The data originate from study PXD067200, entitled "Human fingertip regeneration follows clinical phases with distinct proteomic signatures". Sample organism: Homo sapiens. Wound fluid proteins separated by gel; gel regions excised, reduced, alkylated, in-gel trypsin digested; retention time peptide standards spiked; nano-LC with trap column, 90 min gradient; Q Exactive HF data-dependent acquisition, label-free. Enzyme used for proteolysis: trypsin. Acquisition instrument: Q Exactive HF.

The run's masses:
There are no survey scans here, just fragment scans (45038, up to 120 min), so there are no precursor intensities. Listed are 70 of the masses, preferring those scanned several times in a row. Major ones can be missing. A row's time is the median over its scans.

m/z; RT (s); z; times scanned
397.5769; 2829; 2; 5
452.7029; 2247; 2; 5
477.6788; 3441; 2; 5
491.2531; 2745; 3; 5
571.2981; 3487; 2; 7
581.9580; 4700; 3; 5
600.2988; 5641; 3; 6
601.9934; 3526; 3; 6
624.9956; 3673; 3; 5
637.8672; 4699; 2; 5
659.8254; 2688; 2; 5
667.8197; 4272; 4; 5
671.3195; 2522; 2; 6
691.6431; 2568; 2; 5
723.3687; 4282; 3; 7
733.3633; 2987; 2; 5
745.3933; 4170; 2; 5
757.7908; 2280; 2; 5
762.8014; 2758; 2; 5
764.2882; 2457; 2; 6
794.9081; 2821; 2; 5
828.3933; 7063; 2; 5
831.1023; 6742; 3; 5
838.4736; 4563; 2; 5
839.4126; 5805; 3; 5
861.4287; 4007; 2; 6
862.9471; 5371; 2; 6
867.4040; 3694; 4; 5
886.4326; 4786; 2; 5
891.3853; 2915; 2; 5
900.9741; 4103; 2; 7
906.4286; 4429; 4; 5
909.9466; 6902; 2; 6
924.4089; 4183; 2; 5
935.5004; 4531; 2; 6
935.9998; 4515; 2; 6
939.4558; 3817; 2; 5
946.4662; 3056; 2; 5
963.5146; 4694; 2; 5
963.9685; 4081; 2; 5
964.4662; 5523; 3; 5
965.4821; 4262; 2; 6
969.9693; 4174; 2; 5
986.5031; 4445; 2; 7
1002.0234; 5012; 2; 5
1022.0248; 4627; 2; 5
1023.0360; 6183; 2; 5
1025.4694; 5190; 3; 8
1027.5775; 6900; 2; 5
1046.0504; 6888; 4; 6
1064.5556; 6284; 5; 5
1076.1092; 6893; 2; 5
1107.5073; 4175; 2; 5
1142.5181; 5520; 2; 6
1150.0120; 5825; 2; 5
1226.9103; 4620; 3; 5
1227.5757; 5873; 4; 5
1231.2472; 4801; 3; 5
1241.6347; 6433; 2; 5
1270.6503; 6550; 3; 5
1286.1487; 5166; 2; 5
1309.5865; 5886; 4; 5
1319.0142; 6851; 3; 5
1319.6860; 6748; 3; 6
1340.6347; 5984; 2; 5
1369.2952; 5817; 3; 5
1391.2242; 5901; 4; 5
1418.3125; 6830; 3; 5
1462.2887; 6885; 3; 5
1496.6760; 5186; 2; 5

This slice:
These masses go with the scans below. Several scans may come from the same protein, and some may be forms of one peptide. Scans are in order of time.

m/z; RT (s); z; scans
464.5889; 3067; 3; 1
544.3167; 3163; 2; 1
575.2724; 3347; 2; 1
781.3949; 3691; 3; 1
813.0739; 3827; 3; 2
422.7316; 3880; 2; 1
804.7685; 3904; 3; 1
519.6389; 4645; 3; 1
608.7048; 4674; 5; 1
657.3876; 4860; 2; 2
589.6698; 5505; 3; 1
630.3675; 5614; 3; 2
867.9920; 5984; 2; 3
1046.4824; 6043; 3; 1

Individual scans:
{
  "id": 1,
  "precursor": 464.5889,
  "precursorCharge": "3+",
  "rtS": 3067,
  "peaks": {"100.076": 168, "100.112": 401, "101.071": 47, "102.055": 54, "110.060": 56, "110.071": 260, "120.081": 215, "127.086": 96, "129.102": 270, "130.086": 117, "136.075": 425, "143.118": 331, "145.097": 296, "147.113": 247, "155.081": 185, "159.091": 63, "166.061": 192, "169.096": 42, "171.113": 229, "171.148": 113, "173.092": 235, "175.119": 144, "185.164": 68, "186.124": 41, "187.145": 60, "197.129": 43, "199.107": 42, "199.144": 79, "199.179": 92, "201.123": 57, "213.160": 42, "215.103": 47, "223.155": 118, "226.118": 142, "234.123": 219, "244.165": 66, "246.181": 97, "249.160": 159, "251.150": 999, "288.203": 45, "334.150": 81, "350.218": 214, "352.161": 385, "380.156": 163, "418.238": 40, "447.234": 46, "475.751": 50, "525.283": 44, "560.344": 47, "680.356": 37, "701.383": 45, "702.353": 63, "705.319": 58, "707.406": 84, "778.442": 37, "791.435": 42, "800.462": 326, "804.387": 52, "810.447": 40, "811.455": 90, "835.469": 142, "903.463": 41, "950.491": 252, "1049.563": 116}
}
Peak annotations: 102.055 is imm(E), 120.081 is imm(F), 129.102 is y(1)-H2O, 130.086 is y(1)-NH3, 145.097 is a(2), 147.113 is y(1), 155.081 is b(2)-H2O, 173.092 is b(2), 226.118 is b(3)-H2O, 246.181 is y(2), 418.238 is y(7)(2+), 475.751 is y(8)(2+), 525.283 is y(9)(2+), 560.344 is y(4), 707.406 is y(5), 778.442 is y(6), 835.469 is y(7), 950.491 is y(8), 1049.563 is y(9)
Peptide call: ATAVVDGAFK[+57.0215]EVK
Estimated confidence: toss-up, 45%
Close rivals: ATAVVDGAFKE[+57.0215]VK (long shot, 30%); something else (long shot, 25%)

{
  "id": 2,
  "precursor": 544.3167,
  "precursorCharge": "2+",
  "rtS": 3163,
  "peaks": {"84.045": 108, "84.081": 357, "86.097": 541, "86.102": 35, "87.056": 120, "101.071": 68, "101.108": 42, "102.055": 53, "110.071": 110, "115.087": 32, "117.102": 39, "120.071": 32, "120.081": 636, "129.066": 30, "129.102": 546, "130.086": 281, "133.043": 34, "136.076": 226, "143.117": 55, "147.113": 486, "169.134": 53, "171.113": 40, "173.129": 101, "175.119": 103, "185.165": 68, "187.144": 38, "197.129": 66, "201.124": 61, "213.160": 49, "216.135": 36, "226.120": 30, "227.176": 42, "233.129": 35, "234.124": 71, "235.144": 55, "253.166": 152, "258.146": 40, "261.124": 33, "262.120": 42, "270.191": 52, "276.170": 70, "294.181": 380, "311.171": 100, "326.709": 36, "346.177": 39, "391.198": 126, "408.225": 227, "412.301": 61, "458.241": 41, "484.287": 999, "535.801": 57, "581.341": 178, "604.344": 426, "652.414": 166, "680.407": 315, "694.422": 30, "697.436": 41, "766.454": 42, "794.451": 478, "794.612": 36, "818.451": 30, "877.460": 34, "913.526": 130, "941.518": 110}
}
Peak annotations: 84.081 is imm(K-NH3), 86.097 is imm(L/I), 87.056 is imm(N), 101.108 is imm(K), 120.081 is imm(F), 129.102 is y(1)-H2O, 130.086 is y(1)-NH3, 147.113 is y(1), 169.134 is internal-PV-CO, 197.129 is internal-PV, 234.124 is internal-NF-CO, 253.166 is b(2)-NH3, 262.120 is internal-NF, 270.191 is b(2), 276.170 is y(2)-H2O, 294.181 is y(2), 311.171 is internal-PVN, 391.198 is y(3)-NH3, 408.225 is y(3), 458.241 is internal-PVNF, 484.287 is b(4), 535.801 is parent-NH3(2+), 581.341 is b(5), 604.344 is y(5), 652.414 is a(6), 680.407 is b(6), 766.454 is a(7), 794.451 is b(7), 913.526 is a(8), 941.518 is b(8)
Peptide call: LRVDPVNFK
Estimated confidence: near certain, 99%
Close rivals: none close

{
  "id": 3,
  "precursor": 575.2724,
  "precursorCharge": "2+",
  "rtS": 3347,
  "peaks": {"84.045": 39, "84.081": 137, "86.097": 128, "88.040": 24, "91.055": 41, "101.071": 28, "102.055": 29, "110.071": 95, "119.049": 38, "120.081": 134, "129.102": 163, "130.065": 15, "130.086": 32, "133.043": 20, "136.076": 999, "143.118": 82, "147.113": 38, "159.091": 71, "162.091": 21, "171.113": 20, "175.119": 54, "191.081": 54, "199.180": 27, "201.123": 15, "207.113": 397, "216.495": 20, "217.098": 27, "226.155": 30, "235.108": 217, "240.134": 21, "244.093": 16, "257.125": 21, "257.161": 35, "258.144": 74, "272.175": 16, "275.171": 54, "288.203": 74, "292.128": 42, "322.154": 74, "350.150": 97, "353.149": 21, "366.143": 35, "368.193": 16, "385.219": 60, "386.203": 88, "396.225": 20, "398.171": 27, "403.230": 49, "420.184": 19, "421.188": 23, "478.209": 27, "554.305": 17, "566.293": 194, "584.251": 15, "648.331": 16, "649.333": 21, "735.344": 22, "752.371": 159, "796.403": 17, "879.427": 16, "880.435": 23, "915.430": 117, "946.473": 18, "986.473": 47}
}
Peak annotations: 84.045 is imm(Q-NH3), 84.081 is imm(K-NH3), 101.071 is imm(Q), 129.102 is y(1)-H2O, 130.086 is y(1)-NH3, 136.076 is imm(Y), 147.113 is y(1), 159.091 is imm(W), 207.113 is a(2), 217.098 is b(2)-H2O, 235.108 is b(2), 257.125 is internal-QQ, 257.161 is y(2)-H2O, 258.144 is y(2)-NH3, 275.171 is y(2), 292.128 is internal-YQ, 322.154 is internal-YW-CO, 350.150 is internal-YW, 385.219 is y(3)-H2O, 386.203 is y(3)-NH3, 398.171 is b(3), 403.230 is y(3), 420.184 is internal-YQQ, 421.188 is internal-AYW, 478.209 is internal-WYQ, 566.293 is y(4), 584.251 is b(4), 735.344 is y(5)-NH3, 752.371 is y(5), 915.430 is y(6), 986.473 is y(7)
Peptide call: YAYWYQQK
Estimated confidence: near certain, 99%
Close rivals: none close

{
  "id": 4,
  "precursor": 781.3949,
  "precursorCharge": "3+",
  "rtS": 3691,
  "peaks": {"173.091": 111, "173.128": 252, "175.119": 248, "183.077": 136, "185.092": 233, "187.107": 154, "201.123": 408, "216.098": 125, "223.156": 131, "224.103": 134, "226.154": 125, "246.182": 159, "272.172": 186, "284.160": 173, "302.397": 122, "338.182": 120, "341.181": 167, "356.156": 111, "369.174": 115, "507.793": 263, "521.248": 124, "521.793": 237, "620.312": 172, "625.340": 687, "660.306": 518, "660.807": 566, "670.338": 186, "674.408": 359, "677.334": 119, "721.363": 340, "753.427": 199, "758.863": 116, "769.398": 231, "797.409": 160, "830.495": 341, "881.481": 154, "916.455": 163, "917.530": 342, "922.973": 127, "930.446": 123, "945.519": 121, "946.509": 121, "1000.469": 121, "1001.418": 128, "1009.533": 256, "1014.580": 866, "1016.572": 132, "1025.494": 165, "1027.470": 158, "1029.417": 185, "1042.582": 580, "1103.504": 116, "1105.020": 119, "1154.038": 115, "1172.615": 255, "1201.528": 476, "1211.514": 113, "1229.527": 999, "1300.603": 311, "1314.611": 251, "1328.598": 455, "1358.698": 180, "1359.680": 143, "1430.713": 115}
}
Peak annotations: 173.128 is y(3)(2+), 201.123 is b(2), 246.182 is y(2), 284.160 is b(3)-H2O, 341.181 is internal-VPSG, 507.793 is y(10)(2+), 674.408 is y(6), 797.409 is b(8), 830.495 is y(8), 917.530 is y(9), 1014.580 is y(10), 1027.470 is b(10), 1201.528 is a(12), 1211.514 is b(12)-H2O, 1229.527 is b(12), 1300.603 is a(13), 1328.598 is b(13)
Peptide call: VTTVASHTS[+27.9949]DSDVPSGVTEVVVK
Estimated confidence: toss-up, 60%
Close rivals: VTTVAS[+27.9949]HTSDSDVPSGVTEVVVK (long shot, 15%); VTTVASHT[+27.9949]SDSDVPSGVTEVVVK (long shot, 10%); something else (long shot, 15%)

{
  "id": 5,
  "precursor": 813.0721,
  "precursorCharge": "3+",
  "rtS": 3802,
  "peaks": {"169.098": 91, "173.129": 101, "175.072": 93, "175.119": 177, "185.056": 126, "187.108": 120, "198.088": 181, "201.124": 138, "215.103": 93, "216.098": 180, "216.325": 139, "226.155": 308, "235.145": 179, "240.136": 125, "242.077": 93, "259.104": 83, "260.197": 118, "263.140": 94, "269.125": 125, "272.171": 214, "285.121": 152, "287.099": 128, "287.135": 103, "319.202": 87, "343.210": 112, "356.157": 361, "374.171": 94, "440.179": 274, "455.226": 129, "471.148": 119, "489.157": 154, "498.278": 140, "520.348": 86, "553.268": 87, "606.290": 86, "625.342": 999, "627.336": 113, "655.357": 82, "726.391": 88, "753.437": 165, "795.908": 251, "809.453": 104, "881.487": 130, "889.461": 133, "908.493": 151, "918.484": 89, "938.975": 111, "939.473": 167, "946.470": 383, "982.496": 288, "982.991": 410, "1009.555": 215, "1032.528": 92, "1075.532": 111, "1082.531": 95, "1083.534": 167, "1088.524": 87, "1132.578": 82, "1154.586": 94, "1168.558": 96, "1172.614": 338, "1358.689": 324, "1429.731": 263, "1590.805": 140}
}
Peak annotations: 169.098 is internal-AP, 173.129 is internal-LS-CO, 175.119 is y(1), 187.108 is internal-SV, 198.088 is internal-SQ-H2O, 201.124 is internal-LS, 216.098 is internal-SQ, 226.155 is internal-KP, 269.125 is b(3)-H2O, 272.171 is y(2), 287.135 is b(3), 343.210 is y(3), 356.157 is b(4)-H2O, 374.171 is b(4), 455.226 is b(5)-H2O, 625.342 is y(6), 753.437 is y(7), 881.487 is y(8), 939.473 is y(16)(2+), 946.470 is b(17)-H2O(2+), 982.991 is y(17)(2+), 1009.555 is y(9), 1032.528 is y(18)(2+), 1083.534 is b(20)(2+), 1172.614 is y(10), 1358.689 is y(11)
Peptide call: ASQSVSS[-18.0106]SYLSWYQQKPGQAPR
Estimated confidence: long shot, 30%
Close rivals: ASQSVSSS[-18.0106]YLSWYQQKPGQAPR (long shot, 30%); ASQSVSSSYLS[-18.0106]WYQQKPGQAPR (long shot, 30%); something else (long shot, 10%)

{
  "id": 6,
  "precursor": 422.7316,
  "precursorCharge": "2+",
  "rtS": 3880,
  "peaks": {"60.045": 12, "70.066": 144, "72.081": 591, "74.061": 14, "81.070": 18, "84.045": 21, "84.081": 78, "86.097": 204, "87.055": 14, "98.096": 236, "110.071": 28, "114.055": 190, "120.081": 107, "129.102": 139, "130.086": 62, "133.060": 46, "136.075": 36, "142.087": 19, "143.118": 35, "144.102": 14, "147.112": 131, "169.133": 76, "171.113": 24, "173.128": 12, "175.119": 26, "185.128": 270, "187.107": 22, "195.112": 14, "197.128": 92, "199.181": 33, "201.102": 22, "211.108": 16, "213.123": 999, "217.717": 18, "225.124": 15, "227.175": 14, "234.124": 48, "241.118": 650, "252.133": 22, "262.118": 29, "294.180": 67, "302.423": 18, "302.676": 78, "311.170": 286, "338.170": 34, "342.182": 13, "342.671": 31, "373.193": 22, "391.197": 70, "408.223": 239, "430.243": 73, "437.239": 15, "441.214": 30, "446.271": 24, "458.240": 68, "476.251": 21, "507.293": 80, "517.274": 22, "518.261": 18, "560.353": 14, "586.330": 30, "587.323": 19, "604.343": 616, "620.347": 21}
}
Compared with scan 2, this peptide measures about 243.17 Da lighter. The peaks in common include scan 2's y(1), y(2), y(3) and y(5). Shifted by that mass: that scan's b(4) to 241.118 (b(2) here), b(5) to 338.170 (b(3) here), b(6) to 437.239 (b(4) here).
Peak annotations: 70.066 is imm(P), 72.081 is imm(V), 84.081 is imm(K-NH3), 87.055 is imm(N), 98.096 is a(1), 120.081 is imm(F), 129.102 is y(1)-H2O, 130.086 is y(1)-NH3, 147.112 is y(1), 169.133 is internal-PV-CO, 197.128 is internal-PV, 213.123 is a(2), 234.124 is internal-NF-CO, 241.118 is b(2), 262.118 is internal-NF, 294.180 is y(2), 302.676 is y(5)(2+), 311.170 is internal-PVN, 338.170 is b(3), 391.197 is y(3)-NH3, 408.223 is y(3), 437.239 is b(4), 458.240 is internal-PVNF, 507.293 is y(4), 587.323 is y(5)-NH3, 604.343 is y(5)
Peptide call: [+26.0157]-VDPVNFK
Estimated confidence: very likely, 85%
Close rivals: something else (long shot, 15%)

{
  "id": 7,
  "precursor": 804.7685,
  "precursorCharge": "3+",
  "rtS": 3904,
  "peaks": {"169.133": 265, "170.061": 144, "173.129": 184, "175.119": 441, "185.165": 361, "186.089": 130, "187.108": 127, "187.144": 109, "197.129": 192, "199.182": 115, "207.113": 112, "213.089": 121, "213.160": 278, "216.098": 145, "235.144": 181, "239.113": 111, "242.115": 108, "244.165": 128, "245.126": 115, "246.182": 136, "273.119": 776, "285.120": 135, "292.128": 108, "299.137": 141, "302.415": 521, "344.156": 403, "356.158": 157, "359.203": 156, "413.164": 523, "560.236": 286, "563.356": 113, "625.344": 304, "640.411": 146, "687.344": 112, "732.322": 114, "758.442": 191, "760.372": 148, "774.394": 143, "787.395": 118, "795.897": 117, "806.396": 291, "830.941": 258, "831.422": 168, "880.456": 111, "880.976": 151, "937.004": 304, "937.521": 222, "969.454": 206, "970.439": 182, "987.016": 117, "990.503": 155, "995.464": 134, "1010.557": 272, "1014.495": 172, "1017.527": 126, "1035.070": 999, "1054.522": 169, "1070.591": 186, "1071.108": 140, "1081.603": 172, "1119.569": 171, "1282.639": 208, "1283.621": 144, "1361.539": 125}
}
Peak annotations: 175.119 is y(1), 242.115 is internal-PSG, 245.126 is a(3), 273.119 is b(3), 344.156 is b(4), 774.394 is y(13)(2+), 830.941 is y(14)(2+), 937.004 is y(16)(2+), 1010.557 is b(10)-H2O, 1035.070 is y(18)(2+), 1070.591 is y(19)(2+)
Peptide call: SGQAPVLVIYE[+14.0157]DSKRPSGIPER
Estimated confidence: long shot, 10%
Close rivals: SGQAPVLVIYEDSKRPSGIPE[+14.0157]R (long shot, 10%); SGQAPVLVIYED[+14.0157]SKRPSGIPER (long shot, 5%); SGQAPVLVIYEDSKR[+14.0157]PSGIPER (long shot, 5%); something else (likely, 70%)

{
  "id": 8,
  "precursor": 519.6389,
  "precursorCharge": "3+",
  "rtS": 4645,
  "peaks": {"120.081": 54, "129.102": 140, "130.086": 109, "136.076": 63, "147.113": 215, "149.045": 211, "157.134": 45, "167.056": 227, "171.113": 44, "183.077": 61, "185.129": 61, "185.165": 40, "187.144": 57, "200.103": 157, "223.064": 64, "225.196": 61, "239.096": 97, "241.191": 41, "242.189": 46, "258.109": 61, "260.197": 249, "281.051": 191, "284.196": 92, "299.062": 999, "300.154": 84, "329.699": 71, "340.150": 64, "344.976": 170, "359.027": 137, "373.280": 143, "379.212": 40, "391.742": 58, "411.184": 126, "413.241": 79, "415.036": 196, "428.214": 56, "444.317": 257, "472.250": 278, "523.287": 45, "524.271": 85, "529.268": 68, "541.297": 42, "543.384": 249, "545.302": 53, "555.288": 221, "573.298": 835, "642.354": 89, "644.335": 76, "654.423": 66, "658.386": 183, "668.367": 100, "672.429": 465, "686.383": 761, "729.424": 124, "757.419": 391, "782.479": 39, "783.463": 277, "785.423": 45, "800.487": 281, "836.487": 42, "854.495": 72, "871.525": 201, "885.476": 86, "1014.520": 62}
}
Peak annotations: 129.102 is y(1)-H2O, 130.086 is y(1)-NH3, 147.113 is y(1), 157.134 is internal-LA-CO, 171.113 is internal-VA, 185.129 is internal-LA, 187.144 is y(3)(2+), 200.103 is internal-AQ, 258.109 is internal-QE, 260.197 is y(2), 284.196 is internal-VAL, 300.154 is internal-EVA, 373.280 is y(3), 379.212 is b(7)(2+), 391.742 is y(7)-H2O(2+), 413.241 is internal-EVAL, 428.214 is internal-AQEV, 444.317 is y(4), 472.250 is b(4), 543.384 is y(5), 545.302 is a(5), 555.288 is b(5)-H2O, 573.298 is b(5), 654.423 is y(6)-H2O, 658.386 is a(6), 668.367 is b(6)-H2O, 672.429 is y(6), 686.383 is b(6), 729.424 is a(7), 757.419 is b(7), 782.479 is y(7)-H2O, 783.463 is y(7)-NH3, 800.487 is y(7), 854.495 is y(8)-NH3, 871.525 is y(8), 885.476 is b(8), 1014.520 is b(9)
Peptide call: SRLDTLAQEVALLK
Estimated confidence: near certain, 99%
Close rivals: none close

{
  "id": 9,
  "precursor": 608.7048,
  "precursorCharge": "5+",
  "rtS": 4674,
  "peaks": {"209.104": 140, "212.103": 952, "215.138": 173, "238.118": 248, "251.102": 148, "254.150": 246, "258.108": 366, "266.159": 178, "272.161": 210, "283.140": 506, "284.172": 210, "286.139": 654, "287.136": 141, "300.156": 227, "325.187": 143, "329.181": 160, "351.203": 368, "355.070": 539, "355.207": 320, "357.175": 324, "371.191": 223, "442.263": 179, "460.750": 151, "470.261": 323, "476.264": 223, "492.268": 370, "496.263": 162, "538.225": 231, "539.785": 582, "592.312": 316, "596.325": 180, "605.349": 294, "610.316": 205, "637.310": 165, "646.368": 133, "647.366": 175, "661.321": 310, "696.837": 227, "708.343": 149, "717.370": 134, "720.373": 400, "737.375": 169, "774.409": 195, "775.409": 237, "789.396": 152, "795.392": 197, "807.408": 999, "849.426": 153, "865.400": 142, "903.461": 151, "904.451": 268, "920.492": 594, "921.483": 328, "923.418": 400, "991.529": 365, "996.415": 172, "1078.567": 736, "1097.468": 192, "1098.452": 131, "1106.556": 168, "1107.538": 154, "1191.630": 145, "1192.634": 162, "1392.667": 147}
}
Peak annotations: nothing assigned
Peptide call: unknown

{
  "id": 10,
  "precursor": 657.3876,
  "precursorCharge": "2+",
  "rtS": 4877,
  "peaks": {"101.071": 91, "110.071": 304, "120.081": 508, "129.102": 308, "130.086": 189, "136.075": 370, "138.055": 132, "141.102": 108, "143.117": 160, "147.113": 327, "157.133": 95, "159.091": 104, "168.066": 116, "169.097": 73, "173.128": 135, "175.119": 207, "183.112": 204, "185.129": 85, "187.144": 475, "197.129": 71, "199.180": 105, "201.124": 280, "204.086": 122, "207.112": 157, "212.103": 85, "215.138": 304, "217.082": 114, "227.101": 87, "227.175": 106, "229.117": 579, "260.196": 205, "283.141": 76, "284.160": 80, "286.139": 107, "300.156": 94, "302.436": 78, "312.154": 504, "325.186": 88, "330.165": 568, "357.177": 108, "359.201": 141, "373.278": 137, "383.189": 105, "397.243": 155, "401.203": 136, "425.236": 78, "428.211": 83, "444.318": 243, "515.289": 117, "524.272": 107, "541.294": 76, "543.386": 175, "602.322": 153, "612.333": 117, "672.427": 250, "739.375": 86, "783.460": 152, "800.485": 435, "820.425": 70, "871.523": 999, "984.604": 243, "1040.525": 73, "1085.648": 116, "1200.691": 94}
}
Relative to scan 8, this peptide measures about 243.13 Da lighter. Recurring here: that scan's y(1), y(2), y(3), y(4), y(5), y(6), y(7) and y(8). Shifted by that mass: that scan's b(4) to 229.117 (b(2) here), b(5) to 330.165 (b(3) here).
Peak annotations: 101.071 is imm(Q), 129.102 is y(1)-H2O, 130.086 is y(1)-NH3, 147.113 is y(1), 157.133 is internal-LA-CO, 185.129 is internal-LA, 187.144 is internal-TL-CO, 197.129 is internal-TL-H2O, 199.180 is internal-LL-CO, 201.124 is a(2), 215.138 is internal-TL, 217.082 is internal-DT, 227.175 is internal-LL, 229.117 is b(2), 260.196 is y(2), 300.156 is internal-EVA, 312.154 is b(3)-H2O, 330.165 is b(3), 357.177 is internal-QEV, 373.278 is y(3), 401.203 is internal-DTLA, 425.236 is b(4)-H2O, 428.211 is internal-AQEV, 444.318 is y(4), 543.386 is y(5), 672.427 is y(6), 783.460 is y(7)-NH3, 800.485 is y(7), 871.523 is y(8), 984.604 is y(9), 1085.648 is y(10), 1200.691 is y(11)
Peptide call: LDTLAQEVALLK
Estimated confidence: near certain, 99%
Close rivals: none close

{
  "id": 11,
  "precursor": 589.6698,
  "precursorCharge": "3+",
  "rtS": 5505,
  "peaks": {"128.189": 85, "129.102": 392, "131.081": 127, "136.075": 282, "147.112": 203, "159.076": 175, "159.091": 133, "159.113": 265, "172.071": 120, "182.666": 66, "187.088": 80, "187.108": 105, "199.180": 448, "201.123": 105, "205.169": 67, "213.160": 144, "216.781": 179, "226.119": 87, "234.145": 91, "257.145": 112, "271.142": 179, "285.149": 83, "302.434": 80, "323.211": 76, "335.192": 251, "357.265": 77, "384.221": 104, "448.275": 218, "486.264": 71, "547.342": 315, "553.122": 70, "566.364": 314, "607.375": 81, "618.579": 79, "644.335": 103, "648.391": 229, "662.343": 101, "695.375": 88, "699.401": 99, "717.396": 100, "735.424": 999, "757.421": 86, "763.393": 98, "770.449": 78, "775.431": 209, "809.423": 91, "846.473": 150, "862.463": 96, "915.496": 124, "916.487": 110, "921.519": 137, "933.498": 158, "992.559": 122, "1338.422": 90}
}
Peak annotations: 129.102 is y(1)-H2O, 131.081 is a(2), 147.112 is y(1), 159.076 is b(2), 159.113 is internal-SV-CO, 187.108 is internal-SV, 201.123 is internal-SL, 213.160 is internal-VL, 234.145 is y(2), 335.192 is y(3), 448.275 is y(4), 547.342 is y(5), 644.335 is b(6)-H2O, 648.391 is y(6), 662.343 is b(6), 735.424 is y(7), 757.421 is b(7)-H2O, 775.431 is b(7), 846.473 is b(8), 915.496 is b(9)-H2O, 916.487 is b(9)-NH3, 921.519 is y(9), 933.498 is b(9), 992.559 is y(10)
Peptide call: ASLDKFLASVSTVLTSK
Estimated confidence: near certain, 99%
Close rivals: none close

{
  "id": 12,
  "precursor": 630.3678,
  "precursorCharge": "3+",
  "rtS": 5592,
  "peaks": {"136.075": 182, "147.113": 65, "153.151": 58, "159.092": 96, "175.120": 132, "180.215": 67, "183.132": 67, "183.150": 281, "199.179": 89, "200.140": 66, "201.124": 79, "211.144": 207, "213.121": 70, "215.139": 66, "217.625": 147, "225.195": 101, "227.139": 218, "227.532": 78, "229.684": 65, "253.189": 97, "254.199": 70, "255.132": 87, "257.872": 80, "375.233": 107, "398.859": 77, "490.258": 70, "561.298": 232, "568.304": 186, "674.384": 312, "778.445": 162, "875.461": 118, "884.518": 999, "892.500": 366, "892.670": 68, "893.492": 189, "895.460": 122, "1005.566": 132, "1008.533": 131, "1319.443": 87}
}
Peak annotations: 175.120 is y(1), 183.150 is internal-PL-CO, 201.124 is internal-VT, 211.144 is internal-PL, 375.233 is y(3), 490.258 is y(4), 561.298 is y(5), 568.304 is b(6), 674.384 is y(6), 778.445 is b(8), 875.461 is b(9)-NH3, 884.518 is y(8), 892.500 is b(9), 1005.566 is b(10)
Peptide call: [+26.0157]-KEGGLGPLNIPLLADVTR
Estimated confidence: toss-up, 50%
Close rivals: something else (toss-up, 50%)

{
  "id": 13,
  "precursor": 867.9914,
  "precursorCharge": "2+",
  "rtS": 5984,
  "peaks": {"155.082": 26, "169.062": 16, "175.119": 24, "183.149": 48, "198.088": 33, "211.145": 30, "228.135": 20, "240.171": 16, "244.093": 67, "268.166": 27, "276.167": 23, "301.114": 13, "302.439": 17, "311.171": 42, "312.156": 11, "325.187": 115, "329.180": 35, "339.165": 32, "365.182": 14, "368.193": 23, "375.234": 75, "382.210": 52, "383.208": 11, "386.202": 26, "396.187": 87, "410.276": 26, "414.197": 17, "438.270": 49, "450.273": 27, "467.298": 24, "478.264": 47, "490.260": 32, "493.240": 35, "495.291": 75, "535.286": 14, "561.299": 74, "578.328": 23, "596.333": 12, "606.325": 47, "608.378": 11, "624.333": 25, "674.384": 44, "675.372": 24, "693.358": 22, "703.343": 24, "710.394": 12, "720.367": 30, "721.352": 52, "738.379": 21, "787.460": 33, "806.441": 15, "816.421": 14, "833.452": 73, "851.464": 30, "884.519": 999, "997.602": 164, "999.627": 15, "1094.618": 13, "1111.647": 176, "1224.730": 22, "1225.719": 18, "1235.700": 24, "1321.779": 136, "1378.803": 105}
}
Peak annotations: 155.082 is internal-GP, 169.062 is b(2)-H2O, 175.119 is y(1), 183.149 is internal-PL-CO, 211.145 is internal-PL, 228.135 is internal-LN, 244.093 is b(3), 268.166 is internal-LGP, 276.167 is y(2), 325.187 is internal-PLN, 339.165 is b(4)-H2O, 375.234 is y(3), 382.210 is internal-GPLN, 386.202 is a(5), 396.187 is b(5)-H2O, 414.197 is b(5), 438.270 is internal-PLNI, 490.260 is y(4), 493.240 is b(6)-H2O, 561.299 is y(5), 606.325 is b(7)-H2O, 624.333 is b(7), 674.384 is y(6), 720.367 is b(8)-H2O, 721.352 is b(8)-NH3, 738.379 is b(8), 787.460 is y(7), 833.452 is b(9)-H2O, 851.464 is b(9), 884.519 is y(8), 997.602 is y(9), 1094.618 is y(10)-NH3, 1111.647 is y(10), 1224.730 is y(11), 1321.779 is y(12), 1378.803 is y(13)
Peptide call: EGGLGPLNIPLLADVTR
Estimated confidence: near certain, 99%
Close rivals: none close

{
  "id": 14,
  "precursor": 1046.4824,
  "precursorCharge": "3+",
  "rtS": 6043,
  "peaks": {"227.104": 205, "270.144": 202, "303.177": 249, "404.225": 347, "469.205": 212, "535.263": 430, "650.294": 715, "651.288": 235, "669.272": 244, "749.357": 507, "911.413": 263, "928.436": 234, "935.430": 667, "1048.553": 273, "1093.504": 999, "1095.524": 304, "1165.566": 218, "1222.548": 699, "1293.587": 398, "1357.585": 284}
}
Peak annotations: 303.177 is y(3), 404.225 is y(4), 469.205 is b(5)-NH3, 535.263 is y(5), 650.294 is y(6), 749.357 is y(7), 911.413 is b(9)-NH3, 928.436 is b(9), 935.430 is y(8), 1093.504 is y(10), 1222.548 is y(11), 1293.587 is y(12)
Peptide call: QSVGNEAEIWLGLNDM[+15.9949]AAEGTWVDMTGAR
Estimated confidence: very likely, 90%
Close rivals: none close

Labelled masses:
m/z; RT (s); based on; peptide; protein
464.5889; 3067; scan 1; ATAVVDGAFK[+57.0215]EVK (only a guess); PRDX2, if the peptide is right
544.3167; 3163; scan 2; LRVDPVNFK; HBA1 (or a close relative)
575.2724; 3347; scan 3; YAYWYQQK; IGLV3-10 (or a close relative)
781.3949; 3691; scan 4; VTTVASHTS[+27.9949]DSDVPSGVTEVVVK (site uncertain); CLU
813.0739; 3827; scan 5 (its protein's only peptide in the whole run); ASQSVSS[-18.0106]SYLSWYQQKPGQAPR (site uncertain); IGKV3D-7 (rests on one peptide)
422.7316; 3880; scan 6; [+26.0157]-VDPVNFK; HBA1 (or a close relative)
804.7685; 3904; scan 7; SGQAPVLVIYE[+14.0157]DSKRPSGIPER (only a guess); IGLV3-10, if the peptide is right
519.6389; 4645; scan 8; SRLDTLAQEVALLK; CLEC3B
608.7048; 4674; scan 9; unlabelled; -
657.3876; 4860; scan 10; LDTLAQEVALLK; CLEC3B
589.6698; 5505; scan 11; ASLDKFLASVSTVLTSK; HBA1 (or a close relative)
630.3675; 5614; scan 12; [+26.0157]-KEGGLGPLNIPLLADVTR (uncertain); PRDX2, if the peptide is right
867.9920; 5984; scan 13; EGGLGPLNIPLLADVTR; PRDX2
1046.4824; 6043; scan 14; QSVGNEAEIWLGLNDM[+15.9949]AAEGTWVDMTGAR; CLEC3B

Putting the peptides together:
- Scans 2, 6 and 11: 3 peptides of Hemoglobin subunit alpha (HBA1, P69905). These scans cover residues 92-100 and 124-140 of its 142 residues. 2 of the peptides could also come from a close relative.
- Scans 8, 10 and 14: 3 peptides of Tetranectin (CLEC3B, P05452). These scans cover residues 49-62 and 123-151 of its 202 residues.